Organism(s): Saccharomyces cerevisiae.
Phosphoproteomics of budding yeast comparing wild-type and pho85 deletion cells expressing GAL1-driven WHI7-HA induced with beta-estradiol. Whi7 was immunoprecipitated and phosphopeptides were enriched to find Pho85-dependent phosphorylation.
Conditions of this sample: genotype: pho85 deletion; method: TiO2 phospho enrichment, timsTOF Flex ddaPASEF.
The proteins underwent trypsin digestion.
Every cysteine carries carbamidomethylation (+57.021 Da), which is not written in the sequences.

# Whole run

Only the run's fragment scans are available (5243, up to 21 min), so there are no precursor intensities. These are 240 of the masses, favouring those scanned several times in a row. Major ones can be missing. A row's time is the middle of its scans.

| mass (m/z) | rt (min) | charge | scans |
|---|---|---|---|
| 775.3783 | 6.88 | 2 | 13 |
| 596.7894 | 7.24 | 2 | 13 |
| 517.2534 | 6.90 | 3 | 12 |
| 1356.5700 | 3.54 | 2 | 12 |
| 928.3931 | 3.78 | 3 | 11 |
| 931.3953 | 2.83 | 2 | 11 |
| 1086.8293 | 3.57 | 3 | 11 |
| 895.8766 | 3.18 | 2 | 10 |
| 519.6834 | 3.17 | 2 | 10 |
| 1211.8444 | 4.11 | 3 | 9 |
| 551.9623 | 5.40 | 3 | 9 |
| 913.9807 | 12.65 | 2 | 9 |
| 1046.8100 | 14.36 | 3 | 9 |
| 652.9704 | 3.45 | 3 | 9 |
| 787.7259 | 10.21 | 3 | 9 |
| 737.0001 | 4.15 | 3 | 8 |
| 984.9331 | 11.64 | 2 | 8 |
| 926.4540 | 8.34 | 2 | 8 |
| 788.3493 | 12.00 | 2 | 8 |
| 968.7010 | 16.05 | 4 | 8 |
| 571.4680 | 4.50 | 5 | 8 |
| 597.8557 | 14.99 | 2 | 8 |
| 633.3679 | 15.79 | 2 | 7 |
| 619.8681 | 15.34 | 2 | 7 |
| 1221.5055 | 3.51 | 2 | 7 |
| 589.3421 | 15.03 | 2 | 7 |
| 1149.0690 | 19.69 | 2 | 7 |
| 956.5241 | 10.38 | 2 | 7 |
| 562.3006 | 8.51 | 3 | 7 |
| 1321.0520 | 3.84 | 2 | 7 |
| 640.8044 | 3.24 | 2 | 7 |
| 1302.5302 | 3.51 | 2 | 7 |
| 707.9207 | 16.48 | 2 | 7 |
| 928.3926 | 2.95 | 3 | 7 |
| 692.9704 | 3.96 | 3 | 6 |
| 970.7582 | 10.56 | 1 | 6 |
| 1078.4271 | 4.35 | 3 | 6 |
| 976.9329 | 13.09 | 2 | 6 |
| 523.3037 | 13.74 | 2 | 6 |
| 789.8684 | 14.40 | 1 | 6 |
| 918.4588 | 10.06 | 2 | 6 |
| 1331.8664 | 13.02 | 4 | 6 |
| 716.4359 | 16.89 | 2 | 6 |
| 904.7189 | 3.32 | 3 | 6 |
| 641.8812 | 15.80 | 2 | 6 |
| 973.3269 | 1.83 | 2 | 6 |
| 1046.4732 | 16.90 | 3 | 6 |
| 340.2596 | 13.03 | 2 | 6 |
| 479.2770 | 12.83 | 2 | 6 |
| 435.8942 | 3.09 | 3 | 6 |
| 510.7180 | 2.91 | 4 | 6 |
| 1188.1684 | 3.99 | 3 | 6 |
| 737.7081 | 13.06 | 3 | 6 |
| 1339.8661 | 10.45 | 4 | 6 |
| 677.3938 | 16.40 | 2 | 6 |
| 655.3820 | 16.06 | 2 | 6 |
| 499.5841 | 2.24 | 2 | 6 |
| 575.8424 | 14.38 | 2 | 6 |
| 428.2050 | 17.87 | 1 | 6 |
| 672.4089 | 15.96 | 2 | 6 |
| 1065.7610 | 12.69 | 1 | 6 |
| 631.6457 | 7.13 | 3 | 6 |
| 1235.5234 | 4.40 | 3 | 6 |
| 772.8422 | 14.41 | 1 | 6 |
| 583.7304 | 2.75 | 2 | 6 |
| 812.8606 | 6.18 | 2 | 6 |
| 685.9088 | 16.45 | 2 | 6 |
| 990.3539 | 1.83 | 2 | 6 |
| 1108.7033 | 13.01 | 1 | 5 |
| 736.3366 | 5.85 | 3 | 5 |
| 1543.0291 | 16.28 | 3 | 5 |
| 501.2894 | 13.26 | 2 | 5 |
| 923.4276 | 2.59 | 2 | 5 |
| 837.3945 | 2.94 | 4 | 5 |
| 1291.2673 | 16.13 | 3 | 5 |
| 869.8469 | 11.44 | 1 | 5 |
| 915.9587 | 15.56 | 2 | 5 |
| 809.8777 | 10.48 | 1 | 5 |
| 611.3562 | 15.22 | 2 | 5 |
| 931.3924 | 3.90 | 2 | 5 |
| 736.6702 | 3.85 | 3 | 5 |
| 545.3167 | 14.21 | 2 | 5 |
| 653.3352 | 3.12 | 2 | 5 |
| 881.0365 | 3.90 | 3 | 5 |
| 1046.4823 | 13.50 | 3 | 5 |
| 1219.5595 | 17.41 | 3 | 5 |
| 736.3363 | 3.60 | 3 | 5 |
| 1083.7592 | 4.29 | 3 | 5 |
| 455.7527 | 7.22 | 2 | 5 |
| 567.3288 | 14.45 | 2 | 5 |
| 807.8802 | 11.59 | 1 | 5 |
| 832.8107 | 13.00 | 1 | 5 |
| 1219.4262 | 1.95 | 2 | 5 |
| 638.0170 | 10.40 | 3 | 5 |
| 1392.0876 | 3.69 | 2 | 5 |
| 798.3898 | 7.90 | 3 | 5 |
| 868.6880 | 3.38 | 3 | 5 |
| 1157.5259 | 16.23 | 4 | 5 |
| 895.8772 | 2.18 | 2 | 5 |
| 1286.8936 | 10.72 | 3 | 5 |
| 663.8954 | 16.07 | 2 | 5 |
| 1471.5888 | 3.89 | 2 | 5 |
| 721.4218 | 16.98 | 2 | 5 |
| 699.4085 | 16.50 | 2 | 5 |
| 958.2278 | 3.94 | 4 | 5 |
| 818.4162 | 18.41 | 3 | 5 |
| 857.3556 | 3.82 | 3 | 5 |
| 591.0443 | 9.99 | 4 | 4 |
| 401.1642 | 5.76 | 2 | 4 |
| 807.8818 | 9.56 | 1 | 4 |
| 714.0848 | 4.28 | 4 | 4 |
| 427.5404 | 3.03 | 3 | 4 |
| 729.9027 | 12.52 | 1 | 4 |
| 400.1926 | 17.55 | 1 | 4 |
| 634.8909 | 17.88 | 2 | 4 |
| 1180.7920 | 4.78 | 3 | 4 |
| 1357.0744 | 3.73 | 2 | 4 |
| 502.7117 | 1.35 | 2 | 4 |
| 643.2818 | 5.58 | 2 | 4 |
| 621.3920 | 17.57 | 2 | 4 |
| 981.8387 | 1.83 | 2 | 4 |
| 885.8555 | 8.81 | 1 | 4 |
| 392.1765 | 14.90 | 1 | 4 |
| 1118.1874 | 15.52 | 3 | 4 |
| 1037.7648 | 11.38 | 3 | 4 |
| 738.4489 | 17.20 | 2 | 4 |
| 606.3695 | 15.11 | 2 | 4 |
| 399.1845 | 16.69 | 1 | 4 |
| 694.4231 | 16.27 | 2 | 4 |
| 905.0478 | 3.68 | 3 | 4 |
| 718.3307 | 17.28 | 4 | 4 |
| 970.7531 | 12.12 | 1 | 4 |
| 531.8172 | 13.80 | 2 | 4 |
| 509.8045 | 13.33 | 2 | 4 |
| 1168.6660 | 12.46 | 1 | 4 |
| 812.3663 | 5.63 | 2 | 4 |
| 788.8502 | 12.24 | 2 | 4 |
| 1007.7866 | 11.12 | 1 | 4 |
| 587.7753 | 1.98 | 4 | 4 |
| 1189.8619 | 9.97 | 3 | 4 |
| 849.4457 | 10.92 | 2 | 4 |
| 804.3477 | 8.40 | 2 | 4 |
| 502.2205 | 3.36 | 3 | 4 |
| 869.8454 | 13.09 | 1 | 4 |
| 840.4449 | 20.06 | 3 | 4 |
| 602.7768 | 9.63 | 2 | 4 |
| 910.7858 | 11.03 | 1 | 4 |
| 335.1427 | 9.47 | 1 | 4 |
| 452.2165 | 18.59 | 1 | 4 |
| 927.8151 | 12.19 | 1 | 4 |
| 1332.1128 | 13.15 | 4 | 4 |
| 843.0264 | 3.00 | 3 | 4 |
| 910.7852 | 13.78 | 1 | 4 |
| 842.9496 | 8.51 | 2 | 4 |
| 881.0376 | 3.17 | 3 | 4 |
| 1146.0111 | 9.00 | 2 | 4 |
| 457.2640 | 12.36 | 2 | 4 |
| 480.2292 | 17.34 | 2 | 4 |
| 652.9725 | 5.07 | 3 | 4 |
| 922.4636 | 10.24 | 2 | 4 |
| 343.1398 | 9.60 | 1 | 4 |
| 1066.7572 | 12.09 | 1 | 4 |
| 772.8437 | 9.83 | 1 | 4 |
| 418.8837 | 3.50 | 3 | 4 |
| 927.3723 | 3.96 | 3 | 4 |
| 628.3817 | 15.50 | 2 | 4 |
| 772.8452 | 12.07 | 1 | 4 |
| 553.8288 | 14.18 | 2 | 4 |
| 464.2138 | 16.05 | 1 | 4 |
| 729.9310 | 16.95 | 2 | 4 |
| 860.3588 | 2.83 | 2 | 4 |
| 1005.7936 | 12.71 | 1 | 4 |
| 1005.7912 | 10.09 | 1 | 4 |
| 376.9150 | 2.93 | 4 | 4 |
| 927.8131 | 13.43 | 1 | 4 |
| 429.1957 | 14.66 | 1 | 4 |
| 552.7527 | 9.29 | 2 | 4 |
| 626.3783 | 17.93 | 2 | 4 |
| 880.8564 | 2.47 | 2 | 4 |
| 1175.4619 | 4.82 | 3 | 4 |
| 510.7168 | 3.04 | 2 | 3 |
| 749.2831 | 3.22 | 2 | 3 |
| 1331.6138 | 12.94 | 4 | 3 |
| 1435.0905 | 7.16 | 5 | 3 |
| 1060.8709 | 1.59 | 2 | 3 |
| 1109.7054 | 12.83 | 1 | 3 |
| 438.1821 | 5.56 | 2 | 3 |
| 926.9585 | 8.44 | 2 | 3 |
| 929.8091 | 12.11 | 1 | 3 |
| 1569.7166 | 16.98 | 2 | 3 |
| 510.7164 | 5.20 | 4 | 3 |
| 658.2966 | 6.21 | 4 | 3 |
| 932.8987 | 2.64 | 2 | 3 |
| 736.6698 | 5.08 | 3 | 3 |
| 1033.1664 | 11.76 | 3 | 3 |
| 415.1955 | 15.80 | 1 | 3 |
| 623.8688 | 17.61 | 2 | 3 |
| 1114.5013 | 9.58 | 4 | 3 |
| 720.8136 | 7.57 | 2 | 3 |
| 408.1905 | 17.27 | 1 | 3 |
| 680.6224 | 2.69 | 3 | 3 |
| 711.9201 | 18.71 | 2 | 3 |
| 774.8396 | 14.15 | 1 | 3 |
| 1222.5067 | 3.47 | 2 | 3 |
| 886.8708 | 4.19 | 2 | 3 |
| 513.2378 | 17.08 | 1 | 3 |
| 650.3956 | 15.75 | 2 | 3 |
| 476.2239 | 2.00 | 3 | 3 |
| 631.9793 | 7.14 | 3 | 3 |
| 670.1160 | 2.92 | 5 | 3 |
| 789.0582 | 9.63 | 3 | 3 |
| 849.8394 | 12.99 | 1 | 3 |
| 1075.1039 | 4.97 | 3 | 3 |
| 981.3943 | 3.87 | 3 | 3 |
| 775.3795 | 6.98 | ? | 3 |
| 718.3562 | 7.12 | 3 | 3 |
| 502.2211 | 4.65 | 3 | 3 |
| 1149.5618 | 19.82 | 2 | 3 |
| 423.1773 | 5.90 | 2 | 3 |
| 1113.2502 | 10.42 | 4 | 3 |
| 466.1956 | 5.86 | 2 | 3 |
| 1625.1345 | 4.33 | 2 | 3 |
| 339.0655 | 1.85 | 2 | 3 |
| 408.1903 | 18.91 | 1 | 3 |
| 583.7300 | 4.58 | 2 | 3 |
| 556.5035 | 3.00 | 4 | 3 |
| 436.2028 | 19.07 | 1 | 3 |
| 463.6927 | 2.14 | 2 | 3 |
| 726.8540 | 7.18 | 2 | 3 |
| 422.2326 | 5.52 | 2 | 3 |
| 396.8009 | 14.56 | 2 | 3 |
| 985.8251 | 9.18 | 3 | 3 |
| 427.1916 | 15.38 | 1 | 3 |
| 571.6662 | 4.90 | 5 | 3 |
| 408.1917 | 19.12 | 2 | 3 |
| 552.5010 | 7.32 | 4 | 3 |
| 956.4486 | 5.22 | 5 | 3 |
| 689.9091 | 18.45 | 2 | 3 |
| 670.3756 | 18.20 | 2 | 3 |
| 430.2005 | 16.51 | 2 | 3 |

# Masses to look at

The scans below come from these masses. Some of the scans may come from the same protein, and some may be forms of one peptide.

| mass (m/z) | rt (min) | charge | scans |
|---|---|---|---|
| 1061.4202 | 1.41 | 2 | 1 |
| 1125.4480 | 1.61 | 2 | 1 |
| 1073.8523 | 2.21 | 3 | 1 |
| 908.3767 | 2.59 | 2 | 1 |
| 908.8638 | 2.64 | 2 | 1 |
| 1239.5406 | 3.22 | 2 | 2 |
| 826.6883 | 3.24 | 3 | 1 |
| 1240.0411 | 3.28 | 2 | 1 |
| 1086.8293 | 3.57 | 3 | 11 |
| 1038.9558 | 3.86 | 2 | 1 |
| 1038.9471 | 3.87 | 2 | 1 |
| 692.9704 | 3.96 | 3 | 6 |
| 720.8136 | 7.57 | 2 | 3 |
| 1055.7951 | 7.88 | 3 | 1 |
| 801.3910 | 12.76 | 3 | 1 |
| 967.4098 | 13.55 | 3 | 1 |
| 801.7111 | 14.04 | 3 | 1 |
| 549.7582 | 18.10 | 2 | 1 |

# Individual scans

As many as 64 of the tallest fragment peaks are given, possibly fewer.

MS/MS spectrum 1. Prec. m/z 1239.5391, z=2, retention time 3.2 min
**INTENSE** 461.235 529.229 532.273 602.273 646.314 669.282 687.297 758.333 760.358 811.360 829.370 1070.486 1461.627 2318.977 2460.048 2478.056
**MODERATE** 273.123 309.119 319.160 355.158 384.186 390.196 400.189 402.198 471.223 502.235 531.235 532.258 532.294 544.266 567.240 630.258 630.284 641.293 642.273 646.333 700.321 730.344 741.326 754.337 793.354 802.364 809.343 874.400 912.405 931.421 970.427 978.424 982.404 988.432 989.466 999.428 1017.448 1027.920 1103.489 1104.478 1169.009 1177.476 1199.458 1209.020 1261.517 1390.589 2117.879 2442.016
Matched peaks: 319.16 y_3 +GDK | 390.20 y_4 +A | 461.24 y_5 +A | 532.27 y_6 +A | 646.31 y_7 +N | 760.36 y_8 +N | 874.40 y_9 +N | 988.43 y_10 +N | 1103.49 y_11 +D | 1390.59 y_14 +TEG | 1461.63 y_15 +A | 400.19 b_5 | 529.23 b_6 +E | 630.28 b_7 +T | 687.30 b_8 +G | 758.33 b_9 +A | 829.37 b_10 +A | 1017.45 b_12 +TS | 970.43 y_10-H2O | 2117.88 y_23-H2O | 2318.98 y_25-NH3 | 669.28 b_8-H2O | 811.36 b_10-H2O | 912.41 b_11-H2O | 999.43 b_12-H2O | 1070.49 b_13-H2O | 2478.06 precursor
Suggested sequence: AAEAGETGAATSATEGDNNNNAAAGDK [near certain, 99%]
Protein: ATP-dependent RNA helicase SUB2 (SUB2, A6ZXP4)

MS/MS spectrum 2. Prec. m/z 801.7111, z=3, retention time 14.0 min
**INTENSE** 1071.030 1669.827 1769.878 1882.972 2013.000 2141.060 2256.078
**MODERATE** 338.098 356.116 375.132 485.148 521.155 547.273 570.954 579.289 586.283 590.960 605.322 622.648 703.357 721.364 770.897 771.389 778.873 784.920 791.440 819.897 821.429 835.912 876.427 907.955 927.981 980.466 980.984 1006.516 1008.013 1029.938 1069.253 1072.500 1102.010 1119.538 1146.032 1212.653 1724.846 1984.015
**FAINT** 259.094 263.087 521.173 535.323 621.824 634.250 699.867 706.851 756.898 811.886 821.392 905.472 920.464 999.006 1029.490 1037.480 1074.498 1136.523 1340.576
Matched peaks: 263.09 y_2 +DE | 521.17 y_4 +EE | 634.25 y_5 +L | 980.47 y_17^2+ | 1037.48 y_18^2+ +N | 1102.01 y_19^2+ +E | 770.90 b_14^2+ | 1769.88 b_16 +QT | 1882.97 b_17 +L | 1006.52 b_18^2+ +E | 2141.06 b_19 +E | 1071.03 b_19^2+ | 2256.08 b_20 +D | 1136.52 y_20-H2O^2+ | 876.43 b_16-H2O^2+ | 1119.54 b_20-H2O^2+ | 259.09 internal-EE
Suggested sequence: ISENGQ[+0.9840]RDLDRIAAQTLEEDE [toss-up, 40%]; alternatively ISEN[+0.9840]GQRDLDRIAAQTLEEDE [long shot, 35%]; alternatively ISENGQRDLDRIAAQ[+0.9840]TLEEDE [long shot, 10%]
The fragments leave the site open.
Protein: Small ribosomal subunit protein eS19A (RPS19A, P07280) (or a close relative)

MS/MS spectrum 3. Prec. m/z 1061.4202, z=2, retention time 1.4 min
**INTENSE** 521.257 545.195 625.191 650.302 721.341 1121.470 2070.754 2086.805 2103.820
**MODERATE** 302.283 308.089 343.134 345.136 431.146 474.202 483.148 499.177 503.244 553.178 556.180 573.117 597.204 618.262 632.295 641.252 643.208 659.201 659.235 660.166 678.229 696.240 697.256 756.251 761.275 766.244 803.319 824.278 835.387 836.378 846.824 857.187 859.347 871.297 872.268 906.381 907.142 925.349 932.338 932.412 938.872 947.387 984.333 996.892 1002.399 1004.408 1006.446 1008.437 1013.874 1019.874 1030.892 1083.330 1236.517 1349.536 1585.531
Matched peaks: 521.26 y_5 | 650.30 y_6 +E | 721.34 y_7 +A | 835.39 y_8 +N | 1006.45 y_10 +GN | 1121.47 y_11 +N[+0.9840] | 618.26 y_12^2+ +N | 1349.54 y_13 +N | 1004.41 y_19^2+ | 431.15 b_4 | 545.20 b_5 +N | 659.24 b_6 +N | 503.24 y_5-H2O | 632.30 y_6-H2O | 932.41 y_9-NH3 | 756.25 b_7-NH3 | 984.33 b_9-NH3 | 343.13 internal-NNN
Suggested sequence: NDSNNNNNNN[+0.9840]GNNAESGETK [near certain, 98%]
Protein: Import motor subunit, mitochondrial (SSC1, P0CS90)

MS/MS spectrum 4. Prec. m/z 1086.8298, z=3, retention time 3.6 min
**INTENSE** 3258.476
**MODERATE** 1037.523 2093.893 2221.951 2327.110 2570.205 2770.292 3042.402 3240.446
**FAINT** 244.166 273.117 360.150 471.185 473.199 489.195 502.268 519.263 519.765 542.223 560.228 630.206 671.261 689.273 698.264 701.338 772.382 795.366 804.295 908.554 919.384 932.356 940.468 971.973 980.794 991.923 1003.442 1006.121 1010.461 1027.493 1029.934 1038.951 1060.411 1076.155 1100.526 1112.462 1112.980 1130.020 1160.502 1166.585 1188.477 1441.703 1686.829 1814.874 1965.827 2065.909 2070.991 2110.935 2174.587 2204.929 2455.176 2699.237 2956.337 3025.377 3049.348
Matched peaks: 244.17 y_2 +PK | 701.34 y_7 | 772.38 y_8 +A | 940.47 y_10 +PA | 1037.52 y_11 +P | 519.26 y_11^2+ | 1686.83 y_16 | 1814.87 y_17 +Q | 971.97 y_18^2+ +Q | 2070.99 y_19 +Q | 2327.11 y_21 +QQ | 2455.18 y_22 +Q | 2570.21 y_23 +D | 2699.24 y_24 +E | 2770.29 y_25 +A | 3042.40 y_28 +SGQ | 489.20 b_5 | 560.23 b_6 +A | 689.27 b_7 +E | 804.30 b_8 +D | 932.36 b_9 +Q | 1060.41 b_10 +Q | 1188.48 b_11 +Q | 919.38 b_16^2+ | 1965.83 b_17 +Q | 2093.89 b_18 +Q | 2221.95 b_19 +Q | 1027.49 y_19-NH3^2+ | 3025.38 y_28-NH3 | 471.19 b_5-H2O | 542.22 b_6-H2O | 671.26 b_7-H2O | 1038.95 b_18-NH3^2+ | 2204.93 b_19-NH3 | 3258.48 precursor | 273.12 internal-SGQ | 519.77 y_11^2+ isotope
Suggested sequence: SESGQAEDQQQQQQHQQQQPPAAAEGEAPK [near certain, 99%]
Protein: Protein BMH1 (BMH1, P29311)

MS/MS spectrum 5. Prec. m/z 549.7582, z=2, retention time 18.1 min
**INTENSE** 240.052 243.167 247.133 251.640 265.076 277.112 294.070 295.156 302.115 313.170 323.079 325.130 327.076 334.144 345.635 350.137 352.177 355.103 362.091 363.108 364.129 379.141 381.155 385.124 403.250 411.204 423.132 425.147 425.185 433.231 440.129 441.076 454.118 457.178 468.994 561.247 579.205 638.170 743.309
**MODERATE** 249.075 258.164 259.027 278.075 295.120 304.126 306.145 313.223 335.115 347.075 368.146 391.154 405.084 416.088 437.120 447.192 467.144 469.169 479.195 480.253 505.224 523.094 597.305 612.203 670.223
Matched peaks: no assignments
Suggested sequence: unknown

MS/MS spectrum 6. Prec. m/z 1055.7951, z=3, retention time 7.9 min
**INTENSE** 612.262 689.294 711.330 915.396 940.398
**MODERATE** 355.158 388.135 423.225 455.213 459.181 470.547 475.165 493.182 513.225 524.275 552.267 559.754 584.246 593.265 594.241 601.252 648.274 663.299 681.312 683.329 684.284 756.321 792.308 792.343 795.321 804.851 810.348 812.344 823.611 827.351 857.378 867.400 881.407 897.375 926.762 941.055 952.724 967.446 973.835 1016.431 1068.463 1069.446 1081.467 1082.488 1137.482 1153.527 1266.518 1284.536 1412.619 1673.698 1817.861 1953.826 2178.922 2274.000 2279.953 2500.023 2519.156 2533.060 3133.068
Matched peaks: 493.18 y_4 | 689.29 y_6 +PV | 915.40 y_8 +PE | 388.14 b_3 +EEE | 684.28 b_6 +APQ | 812.34 b_7 +Q | 940.40 b_8 +Q | 1068.46 b_9 +Q | 1284.54 b_11 +SE | 475.17 y_4-H2O | 897.38 y_8-H2O | 795.32 b_7-NH3 | 1137.48 b_10-H2O | 1266.52 b_11-H2O | 423.23 internal-VPEP | 455.21 internal-EPVE | 552.27 internal-PEPVE | 612.26 internal-PEQGEA | 681.31 internal-PEPVEE
Suggested sequence: EEEAPQQQQSEQQPEQGEAVPEPVEEES [very likely, 90%]
Protein: Coatomer subunit beta' (SEC27, P41811)

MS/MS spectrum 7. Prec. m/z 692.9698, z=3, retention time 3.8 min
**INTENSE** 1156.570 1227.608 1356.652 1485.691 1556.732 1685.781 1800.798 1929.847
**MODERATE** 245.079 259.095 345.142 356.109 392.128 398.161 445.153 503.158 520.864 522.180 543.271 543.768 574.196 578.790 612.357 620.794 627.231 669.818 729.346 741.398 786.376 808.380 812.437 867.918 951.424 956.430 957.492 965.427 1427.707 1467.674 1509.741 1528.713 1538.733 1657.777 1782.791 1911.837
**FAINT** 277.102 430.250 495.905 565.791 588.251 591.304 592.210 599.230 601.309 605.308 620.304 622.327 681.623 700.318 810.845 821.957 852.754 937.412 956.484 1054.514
Matched peaks: 277.10 y_2 +EE | 392.13 y_3 +D | 592.21 y_5 +AE | 612.36 b_6 | 741.40 b_7 +E | 812.44 b_8 +A | 956.48 b_10 +SG | 543.27 b_11^2+ +E | 1156.57 b_12 +A | 578.79 b_12^2+ | 1227.61 b_13 +A | 1356.65 b_14 +E | 1485.69 b_15 +E | 1556.73 b_16 +A | 1685.78 b_17 +E | 1800.80 b_18 +D | 1929.85 b_19 +E | 965.43 b_19^2+ | 259.10 y_2-H2O | 503.16 y_4-H2O | 574.20 y_5-H2O | 937.41 y_18-H2O^2+ | 605.31 b_13-H2O^2+ | 669.82 b_14-H2O^2+ | 1467.67 b_15-H2O | 1538.73 b_16-H2O | 1782.79 b_18-H2O | 1911.84 b_19-H2O | 1657.78 a_17 | 245.08 internal-ED | 345.14 internal-EASG | 445.15 internal-EAED
Suggested sequence: NAARKAEASGEAAEEAEDEE [near certain, 99%]
Protein: Small ribosomal subunit protein uS4B (RPS9B, P05755)

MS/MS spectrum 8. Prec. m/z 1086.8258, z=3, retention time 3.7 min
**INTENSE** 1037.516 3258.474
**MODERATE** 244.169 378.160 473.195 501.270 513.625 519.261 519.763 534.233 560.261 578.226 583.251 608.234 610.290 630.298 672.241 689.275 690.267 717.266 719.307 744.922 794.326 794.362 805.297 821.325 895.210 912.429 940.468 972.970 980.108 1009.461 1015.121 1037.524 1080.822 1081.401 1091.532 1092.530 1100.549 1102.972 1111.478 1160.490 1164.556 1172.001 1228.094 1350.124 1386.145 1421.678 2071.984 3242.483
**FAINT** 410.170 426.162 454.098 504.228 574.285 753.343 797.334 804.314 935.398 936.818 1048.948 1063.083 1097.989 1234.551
The same precursor as scan 4 and at about the same time. Shared peaks include scan 4's b_7, y_2, y_10, y_11 and y_11^2+.
Matched peaks: 244.17 y_2 +PK | 501.27 y_5 +GEA | 630.30 y_6 +E | 940.47 y_10 | 1037.52 y_11 +P | 519.26 y_11^2+ | 1421.68 y_14 +QQQ | 1228.09 y_22^2+ | 1350.12 y_24^2+ +ED | 689.28 b_7 | 804.31 b_8 +D | 1111.48 b_19^2+ | 574.29 y_12-H2O^2+ | 1091.53 y_20-NH3^2+ | 672.24 b_7-NH3 | 1102.97 b_19-NH3^2+ | 1080.82 precursor-H2O^3+ | 3258.47 precursor | 519.76 y_11^2+ isotope
Suggested sequence: SESGQAEDQQQQQQHQQQQPPAAAEGEAPK [very likely, 90%]
Protein: Protein BMH1 (BMH1, P29311)

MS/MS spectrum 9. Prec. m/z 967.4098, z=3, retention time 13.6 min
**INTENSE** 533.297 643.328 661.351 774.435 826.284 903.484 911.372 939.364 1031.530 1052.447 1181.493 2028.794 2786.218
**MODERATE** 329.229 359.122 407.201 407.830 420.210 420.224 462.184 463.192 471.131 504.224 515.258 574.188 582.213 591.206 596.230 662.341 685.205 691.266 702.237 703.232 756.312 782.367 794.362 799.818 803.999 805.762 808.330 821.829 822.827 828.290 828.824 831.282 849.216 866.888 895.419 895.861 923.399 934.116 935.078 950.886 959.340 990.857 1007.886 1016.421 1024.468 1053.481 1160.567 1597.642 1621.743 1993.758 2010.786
Matched peaks: 420.21 y_4 | 533.30 y_5 +I | 661.35 y_6 +Q | 774.44 y_7 +I | 903.48 y_8 +E | 1031.53 y_9 +Q | 1160.57 y_10 +E | 582.21 b_5 | 826.28 b_7 +ED | 939.36 b_8 +L | 1052.45 b_9 +L | 1181.49 b_10 +E | 1621.74 y_14-H3PO4 | 821.83 b_14-H3PO4^2+ | 990.86 b_16-NH3^2+ | 2028.79 b_17-H3PO4 | 911.37 a_8 | 359.12 internal-DNE
Suggested sequence: [+42.0106]-SHEGEEDLLEYS[+79.9663]DNEQEIQIDASK [near certain, 98%]
Protein: ATP-dependent RNA helicase SUB2 (SUB2, A6ZXP4)

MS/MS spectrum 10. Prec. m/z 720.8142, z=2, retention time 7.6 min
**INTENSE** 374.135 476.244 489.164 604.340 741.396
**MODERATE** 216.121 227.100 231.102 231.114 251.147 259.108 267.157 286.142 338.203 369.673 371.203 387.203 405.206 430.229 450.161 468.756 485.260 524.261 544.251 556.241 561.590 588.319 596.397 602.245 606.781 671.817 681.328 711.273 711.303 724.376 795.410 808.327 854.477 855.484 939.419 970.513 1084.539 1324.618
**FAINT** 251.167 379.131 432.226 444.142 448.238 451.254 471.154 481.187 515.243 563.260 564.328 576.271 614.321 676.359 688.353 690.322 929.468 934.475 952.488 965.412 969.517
Matched peaks: 405.21 y_3 +TER | 476.24 y_4 +A | 604.34 y_5 +K | 741.40 y_6 +H | 371.20 y_6^2+ | 854.48 y_7 +L | 969.52 y_8 +D | 485.26 y_8^2+ | 1084.54 y_9 +D | 387.20 y_3-H2O | 724.38 y_6-NH3 | 952.49 y_8-NH3 | 259.11 b_2-H3PO4 | 374.14 b_3-H3PO4 | 489.16 b_4-H3PO4 | 602.25 b_5-H3PO4 | 671.82 precursor-H3PO4^2+ | 251.15 internal-LH | 430.23 internal-KATE
Suggested sequence: [+42.0106]-S[+79.9663]FDDLHKATER [near certain, 98%]
Protein: Glucokinase-1 (GLK1, P17709)

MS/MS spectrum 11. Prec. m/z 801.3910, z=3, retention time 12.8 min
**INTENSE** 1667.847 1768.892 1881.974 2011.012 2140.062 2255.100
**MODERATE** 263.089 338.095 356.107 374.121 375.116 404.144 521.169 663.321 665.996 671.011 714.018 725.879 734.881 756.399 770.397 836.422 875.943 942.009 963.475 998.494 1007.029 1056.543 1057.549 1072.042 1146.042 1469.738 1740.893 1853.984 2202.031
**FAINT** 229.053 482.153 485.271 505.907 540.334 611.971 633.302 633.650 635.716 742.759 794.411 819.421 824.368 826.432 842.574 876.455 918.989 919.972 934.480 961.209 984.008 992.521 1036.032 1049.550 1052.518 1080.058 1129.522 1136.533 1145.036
Matched peaks: 263.09 y_2 +DE | 521.17 y_4 +EE | 2202.03 y_19 | 1145.04 y_20^2+ +S | 734.88 b_13^2+ | 770.40 b_14^2+ +A | 1667.85 b_15 +Q | 1768.89 b_16 +T | 1881.97 b_17 +L | 2011.01 b_18 +E | 2140.06 b_19 +E | 2255.10 b_20 +D | 374.12 y_3-H2O | 1136.53 y_20-NH3^2+ | 725.88 b_13-H2O^2+ | 875.94 b_16-H2O^2+ | 1740.89 a_16 | 1853.98 a_17
Suggested sequence: ISENGQRDLDRIAAQTLEEDE [very likely, 95%]
Protein: Small ribosomal subunit protein eS19A (RPS19A, P07280) (or a close relative)

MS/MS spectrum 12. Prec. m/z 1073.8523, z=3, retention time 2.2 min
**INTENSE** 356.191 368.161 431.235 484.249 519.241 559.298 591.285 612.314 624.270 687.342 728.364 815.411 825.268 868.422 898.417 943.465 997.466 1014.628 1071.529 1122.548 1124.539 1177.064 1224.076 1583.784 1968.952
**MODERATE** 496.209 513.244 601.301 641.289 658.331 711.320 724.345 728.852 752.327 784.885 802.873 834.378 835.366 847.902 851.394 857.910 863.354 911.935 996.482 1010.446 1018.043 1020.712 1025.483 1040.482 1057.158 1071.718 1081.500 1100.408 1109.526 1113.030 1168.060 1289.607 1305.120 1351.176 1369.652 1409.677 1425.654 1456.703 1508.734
Matched peaks: 431.24 y_3 +QQR | 559.30 y_4 +Q | 687.34 y_5 +Q | 815.41 y_6 +Q | 943.47 y_7 +Q | 1071.53 y_8 +Q | 728.36 y_11^2+ +QQQ | 1583.78 y_12 +Q | 356.19 b_3 +VQQ | 484.25 b_4 +Q | 612.31 b_5 +Q | 868.42 b_7 +QQ | 996.48 b_8 +Q | 1124.54 b_9 +Q | 1508.73 b_12 +QQQ | 847.90 y_13-NH3^2+ | 911.94 y_14-NH3^2+ | 1168.06 y_18-NH3^2+ | 851.39 b_7-NH3
Suggested sequence: VQQQQQQQQQQQQQQQQQQQQQQQR [near certain, 99%]
Protein: SAGA complex/transcription factor TFIID complex subunit TAF12 (TAF12, Q03761)

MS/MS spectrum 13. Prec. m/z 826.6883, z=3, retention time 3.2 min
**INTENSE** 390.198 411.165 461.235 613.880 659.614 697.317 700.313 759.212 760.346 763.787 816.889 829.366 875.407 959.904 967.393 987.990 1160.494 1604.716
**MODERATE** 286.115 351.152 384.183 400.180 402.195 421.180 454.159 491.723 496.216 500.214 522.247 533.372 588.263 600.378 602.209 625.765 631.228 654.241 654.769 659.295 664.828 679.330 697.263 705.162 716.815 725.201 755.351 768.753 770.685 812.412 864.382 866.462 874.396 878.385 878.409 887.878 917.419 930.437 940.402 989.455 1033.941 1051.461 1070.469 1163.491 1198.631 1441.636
Same neutral mass as scan 1, at another charge and at about the same time. The peaks in common include scan 1's b_5, b_10, y_4, y_5, y_8 and y_9.
Matched peaks: 390.20 y_4 | 461.24 y_5 +A | 760.35 y_8 +NNA | 874.40 y_9 +N | 1160.49 y_12 +GDN | 400.18 b_5 | 829.37 b_10 | 887.88 y_19-NH3^2+ | 1070.47 b_13-H2O
Suggested sequence: AAEAGETGAATSATEGDNNNNAAAGDK [very likely, 90%]
Protein: ATP-dependent RNA helicase SUB2 (SUB2, A6ZXP4)

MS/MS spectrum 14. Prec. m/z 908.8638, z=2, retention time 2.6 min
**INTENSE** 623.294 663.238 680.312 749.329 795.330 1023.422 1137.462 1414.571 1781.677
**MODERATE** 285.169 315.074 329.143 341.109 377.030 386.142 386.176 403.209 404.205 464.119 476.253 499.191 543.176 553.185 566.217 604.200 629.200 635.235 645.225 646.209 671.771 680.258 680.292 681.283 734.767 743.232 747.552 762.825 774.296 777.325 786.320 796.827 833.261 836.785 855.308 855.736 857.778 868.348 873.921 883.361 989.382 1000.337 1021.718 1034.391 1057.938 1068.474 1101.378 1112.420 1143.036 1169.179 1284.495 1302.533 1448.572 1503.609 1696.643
Matched peaks: 403.21 y_4 | 623.29 y_6 +GY | 680.31 y_7 +G | 795.33 y_8 +N[+0.9840] | 1023.42 y_10 +NN | 1137.46 y_11 +N | 1414.57 y_13 +NY | 680.26 b_6 | 386.18 y_4-NH3 | 786.32 y_15-NH3^2+ | 499.19 b_5-H2O | 663.24 b_6-NH3
Suggested sequence: NNSSNYNNNN[+0.9840]GGYNGGR [very likely, 85%]
Protein: ATP-dependent RNA helicase DED1 (DED1, P06634)

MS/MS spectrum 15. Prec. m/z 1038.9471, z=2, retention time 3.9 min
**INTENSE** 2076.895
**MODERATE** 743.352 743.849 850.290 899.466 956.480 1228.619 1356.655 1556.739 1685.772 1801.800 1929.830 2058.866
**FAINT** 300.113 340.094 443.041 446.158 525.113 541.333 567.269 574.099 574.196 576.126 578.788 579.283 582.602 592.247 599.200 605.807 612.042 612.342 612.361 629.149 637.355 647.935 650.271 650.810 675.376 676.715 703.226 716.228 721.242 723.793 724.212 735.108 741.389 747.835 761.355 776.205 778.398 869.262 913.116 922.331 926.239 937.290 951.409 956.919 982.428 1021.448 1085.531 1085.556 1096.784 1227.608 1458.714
The same neutral mass as scan 7, at another charge and at about the same time. The peaks in common include scan 7's b_7, b_10, b_12^2+, b_13, b_14, b_16, b_17 and b_19.
Matched peaks: 721.24 y_6 | 850.29 y_7 +E | 612.36 b_6 | 741.39 b_7 +E | 899.47 b_9 +AS | 956.48 b_10 +G | 1085.53 b_11 +E | 578.79 b_12^2+ +A | 1227.61 b_13 +A | 1356.66 b_14 +E | 743.35 b_15^2+ +E | 1556.74 b_16 +A | 1685.77 b_17 +E | 1929.83 b_19 +DE | 574.20 y_5-H2O | 956.92 b_19-NH3^2+ | 2076.90 precursor | 743.85 b_15^2+ isotope
Suggested sequence: NAARKAEASGEAAEEAEDEE [near certain, 99%]
Protein: Small ribosomal subunit protein uS4B (RPS9B, P05755)

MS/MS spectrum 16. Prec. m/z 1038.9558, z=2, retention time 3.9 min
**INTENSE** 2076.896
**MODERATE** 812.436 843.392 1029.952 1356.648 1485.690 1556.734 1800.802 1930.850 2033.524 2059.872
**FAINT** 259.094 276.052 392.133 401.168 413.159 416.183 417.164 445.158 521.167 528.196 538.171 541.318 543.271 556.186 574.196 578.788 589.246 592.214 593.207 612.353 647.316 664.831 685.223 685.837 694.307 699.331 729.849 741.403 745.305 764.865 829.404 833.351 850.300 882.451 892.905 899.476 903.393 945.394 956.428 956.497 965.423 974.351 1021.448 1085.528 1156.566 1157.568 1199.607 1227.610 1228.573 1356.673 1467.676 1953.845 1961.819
The same neutral mass as scan 7, in a different charge state and at about the same time. The peaks in common include scan 7's b_13, b_14, b_15, b_16, b_18, b_19^2+, y_3 and y_5.
Matched peaks: 392.13 y_3 +DEE | 521.17 y_4 +E | 592.21 y_5 +A | 850.30 y_7 +EE | 541.32 b_5 | 612.35 b_6 +A | 741.40 b_7 +E | 812.44 b_8 +A | 899.48 b_9 +S | 956.50 b_10 +G | 1085.53 b_11 +E | 543.27 b_11^2+ | 1156.57 b_12 +A | 578.79 b_12^2+ | 1227.61 b_13 +A | 1356.65 b_14 +E | 1485.69 b_15 +E | 1556.73 b_16 +A | 843.39 b_17^2+ +E | 1800.80 b_18 +D | 965.42 b_19^2+ +E | 259.09 y_2-H2O | 574.20 y_5-H2O | 974.35 y_9-H2O | 882.45 b_9-NH3 | 1467.68 b_15-H2O | 956.43 b_19-H2O^2+ | 1199.61 a_13 | 1029.95 precursor-H2O^2+ | 2076.90 precursor | 401.17 internal-EAAE | 445.16 internal-EAED | 1157.57 b_12 isotope
Suggested sequence: NAARKAEASGEAAEEAEDEE [near certain, 99%]
Protein: Small ribosomal subunit protein uS4B (RPS9B, P05755)

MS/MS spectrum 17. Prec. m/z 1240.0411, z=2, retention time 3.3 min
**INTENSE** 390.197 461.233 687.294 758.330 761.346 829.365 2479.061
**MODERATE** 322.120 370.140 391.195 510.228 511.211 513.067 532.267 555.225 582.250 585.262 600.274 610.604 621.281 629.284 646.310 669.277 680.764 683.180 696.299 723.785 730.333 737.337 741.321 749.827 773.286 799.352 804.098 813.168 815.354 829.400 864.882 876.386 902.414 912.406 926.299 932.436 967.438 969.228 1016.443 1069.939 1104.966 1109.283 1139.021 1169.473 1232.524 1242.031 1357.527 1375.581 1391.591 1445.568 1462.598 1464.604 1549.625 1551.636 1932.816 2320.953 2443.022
Against scan 1, the neutral mass is about 1.00 Da heavier. The peaks in common include scan 1's b_8, b_9, b_10, y_4, y_5, y_6 and y_7. Shifted by that mass: scan 1's y_8 to 761.35, y_14 to 1391.59.
Matched peaks: 390.20 y_4 | 461.23 y_5 +A | 532.27 y_6 +A | 646.31 y_7 +N | 761.35 y_8 +N[+0.9840] | 1391.59 y_14 | 696.30 y_14^2+ | 1462.60 y_15 +A | 1549.63 y_16 +S | 687.29 b_8 | 758.33 b_9 +A | 829.37 b_10 +A | 1375.58 b_16 | 629.28 y_7-NH3 | 1445.57 y_15-NH3 | 1932.82 y_21-H2O | 511.21 b_6-H2O | 669.28 b_8-H2O | 912.41 b_11-H2O | 730.33 a_9
Suggested sequence: AAEAGETGAATSATEGDNNN[+0.9840]NAAAGDK [likely, 75%]; alternatively AAEAGETGAATSATEGDN[+0.9840]NNNAAAGDK [long shot, 5%]
The fragments leave the site open.
Protein: ATP-dependent RNA helicase SUB2 (SUB2, A6ZXP4), if the peptide is right

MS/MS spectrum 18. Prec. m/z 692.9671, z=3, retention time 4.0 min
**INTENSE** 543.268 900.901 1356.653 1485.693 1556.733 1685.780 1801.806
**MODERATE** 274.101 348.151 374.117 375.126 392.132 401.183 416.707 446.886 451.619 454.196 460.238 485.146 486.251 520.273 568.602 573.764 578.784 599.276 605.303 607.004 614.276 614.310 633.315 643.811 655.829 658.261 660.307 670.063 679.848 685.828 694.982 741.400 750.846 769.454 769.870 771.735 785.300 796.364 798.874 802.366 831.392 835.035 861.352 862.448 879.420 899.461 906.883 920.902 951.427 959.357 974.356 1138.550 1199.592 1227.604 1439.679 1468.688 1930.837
Same neutral mass as scan 15, in a different charge state and at about the same time. The peaks in common include scan 15's b_7, b_9, b_12^2+, b_13, b_14, b_16 and b_17.
Matched peaks: 392.13 y_3 +DEE | 741.40 b_7 | 899.46 b_9 +AS | 543.27 b_11^2+ +GE | 578.78 b_12^2+ +A | 1227.60 b_13 +A | 614.31 b_13^2+ | 1356.65 b_14 +E | 1485.69 b_15 +E | 1556.73 b_16 +A | 1685.78 b_17 +E | 900.90 b_18^2+ +D | 374.12 y_3-H2O | 974.36 y_9-H2O | 1138.55 b_12-H2O | 605.30 b_13-H2O^2+ | 1468.69 b_15-NH3 | 769.87 b_16-H2O^2+ | 274.10 internal-SGE
Suggested sequence: NAARKAEASGEAAEEAEDEE [near certain, 99%]
Protein: Small ribosomal subunit protein uS4B (RPS9B, P05755)

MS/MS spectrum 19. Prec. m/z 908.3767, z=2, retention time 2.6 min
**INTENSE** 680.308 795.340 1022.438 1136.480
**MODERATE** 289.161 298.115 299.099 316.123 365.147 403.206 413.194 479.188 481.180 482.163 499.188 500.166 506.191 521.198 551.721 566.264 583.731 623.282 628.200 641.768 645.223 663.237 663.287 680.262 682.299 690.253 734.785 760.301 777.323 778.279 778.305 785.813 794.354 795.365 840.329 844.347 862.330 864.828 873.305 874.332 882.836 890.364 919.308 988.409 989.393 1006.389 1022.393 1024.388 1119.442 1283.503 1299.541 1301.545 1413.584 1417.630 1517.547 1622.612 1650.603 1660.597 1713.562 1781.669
Relative to scan 14, this peptide measures about 0.97 Da lighter. Recurring here: scan 14's b_6, y_4, y_6 and y_7. Shifted by that mass: scan 14's y_8 to 794.35, y_10 to 1022.44, y_11 to 1136.48, y_13 to 1413.58.
Matched peaks: 289.16 y_3 +GGR | 403.21 y_4 +N | 566.26 y_5 +Y | 623.28 y_6 +G | 680.31 y_7 +G | 794.35 y_8 +N | 1022.44 y_10 +NN | 1136.48 y_11 +N | 1299.54 y_12 +Y | 1413.58 y_13 +N | 316.12 b_3 +NNS | 680.26 b_6 +SNY | 1022.39 b_9 +NNN | 663.29 y_7-NH3 | 777.32 y_8-NH3 | 1119.44 y_11-NH3 | 641.77 y_12-NH3^2+ | 785.81 y_15-NH3^2+ | 298.12 b_3-H2O | 299.10 b_3-NH3 | 499.19 b_5-H2O | 500.17 b_5-NH3 | 663.24 b_6-NH3 | 365.15 internal-SNY | 479.19 internal-SNYN
Suggested sequence: NNSSNYNNNNGGYNGGR [near certain, 99%]
Protein: ATP-dependent RNA helicase DED1 (DED1, P06634)

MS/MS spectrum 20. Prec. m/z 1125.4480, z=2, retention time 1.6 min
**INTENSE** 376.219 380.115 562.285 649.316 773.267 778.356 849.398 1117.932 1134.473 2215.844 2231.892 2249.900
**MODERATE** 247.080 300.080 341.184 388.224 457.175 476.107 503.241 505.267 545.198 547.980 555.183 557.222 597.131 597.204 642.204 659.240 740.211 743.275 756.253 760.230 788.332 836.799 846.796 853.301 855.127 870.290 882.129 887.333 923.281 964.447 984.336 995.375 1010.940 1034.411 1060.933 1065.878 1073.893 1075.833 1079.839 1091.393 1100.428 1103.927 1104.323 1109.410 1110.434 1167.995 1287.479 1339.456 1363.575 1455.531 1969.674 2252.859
Against scan 3, the neutral mass is about 128.06 Da heavier. The peaks in common include that scan's b_5 and b_6. Moved by the same mass: scan 3's y_5 to 649.32 (y_6 here), y_6 to 778.36 (y_7 here), y_7 to 849.40 (y_8 here).
Matched peaks: 376.22 y_3 +TKQ | 505.27 y_4 +E | 562.29 y_5 +G | 649.32 y_6 +S | 778.36 y_7 +E | 849.40 y_8 +A | 1363.58 y_13 | 545.20 b_5 | 659.24 b_6 +N | 887.33 b_8 +NN | 1287.48 b_12 | 300.08 b_3-NH3 | 642.20 b_6-NH3 | 756.25 b_7-NH3 | 870.29 b_8-NH3 | 984.34 b_9-NH3 | 1455.53 b_14-NH3 | 2249.90 precursor
Suggested sequence: NDSNNNNNNN[+0.9840]GNNAESGETKQ [likely, 70%]; alternatively NDSNNNNNN[+0.9840]NGNNAESGETKQ [long shot, 10%]; alternatively NDSNNNNNNNGN[+0.9840]NAESGETKQ [long shot, 10%]; alternatively NDSNNNNNNNGNN[+0.9840]AESGETKQ [long shot, 10%]
The fragments leave the site open.
Protein: Import motor subunit, mitochondrial (SSC1, P0CS90)

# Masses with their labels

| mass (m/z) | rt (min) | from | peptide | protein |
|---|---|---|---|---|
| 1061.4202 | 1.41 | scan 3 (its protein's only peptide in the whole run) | NDSNNNNNNN[+0.9840]GNNAESGETK | SSC1 (rests on one peptide) |
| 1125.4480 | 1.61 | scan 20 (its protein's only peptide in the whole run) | NDSNNNNNNN[+0.9840]GNNAESGETKQ (site uncertain) | SSC1 (rests on one peptide) |
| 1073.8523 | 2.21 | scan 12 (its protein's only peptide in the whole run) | VQQQQQQQQQQQQQQQQQQQQQQQR | TAF12 (rests on one peptide) |
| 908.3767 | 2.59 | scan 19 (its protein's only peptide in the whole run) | NNSSNYNNNNGGYNGGR | DED1 (rests on one peptide) |
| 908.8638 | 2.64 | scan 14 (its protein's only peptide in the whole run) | NNSSNYNNNN[+0.9840]GGYNGGR | DED1 (rests on one peptide) |
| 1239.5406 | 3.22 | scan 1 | AAEAGETGAATSATEGDNNNNAAAGDK | SUB2 |
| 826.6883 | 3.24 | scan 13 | AAEAGETGAATSATEGDNNNNAAAGDK | SUB2 |
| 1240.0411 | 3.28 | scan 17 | AAEAGETGAATSATEGDNNN[+0.9840]NAAAGDK (uncertain) | SUB2, if the peptide is right |
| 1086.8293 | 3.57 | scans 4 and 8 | SESGQAEDQQQQQQHQQQQPPAAAEGEAPK | BMH1 |
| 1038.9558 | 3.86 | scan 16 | NAARKAEASGEAAEEAEDEE | RPS9B |
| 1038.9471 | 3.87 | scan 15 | NAARKAEASGEAAEEAEDEE | RPS9B |
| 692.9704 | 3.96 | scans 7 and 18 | NAARKAEASGEAAEEAEDEE | RPS9B |
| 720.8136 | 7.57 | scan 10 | [+42.0106]-S[+79.9663]FDDLHKATER | GLK1 |
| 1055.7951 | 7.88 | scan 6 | EEEAPQQQQSEQQPEQGEAVPEPVEEES | SEC27 |
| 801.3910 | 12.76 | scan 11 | ISENGQRDLDRIAAQTLEEDE | RPS19A (or a close relative) |
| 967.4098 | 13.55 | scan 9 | [+42.0106]-SHEGEEDLLEYS[+79.9663]DNEQEIQIDASK | SUB2 |
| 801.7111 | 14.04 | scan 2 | ISENGQ[+0.9840]RDLDRIAAQTLEEDE (site uncertain) | RPS19A (or a close relative) |
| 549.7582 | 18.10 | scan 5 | unknown | - |

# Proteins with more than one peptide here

- Scans 1, 9 and 13: 2 peptides of ATP-dependent RNA helicase SUB2 (SUB2, A6ZXP4). These scans cover residues 2-52 of its 446 residues. Scan 17 may belong here too.
- Scans 3 and 20: 2 peptides of Import motor subunit, mitochondrial (SSC1, P0CS90). These scans cover residues 634-654 of its 654 residues.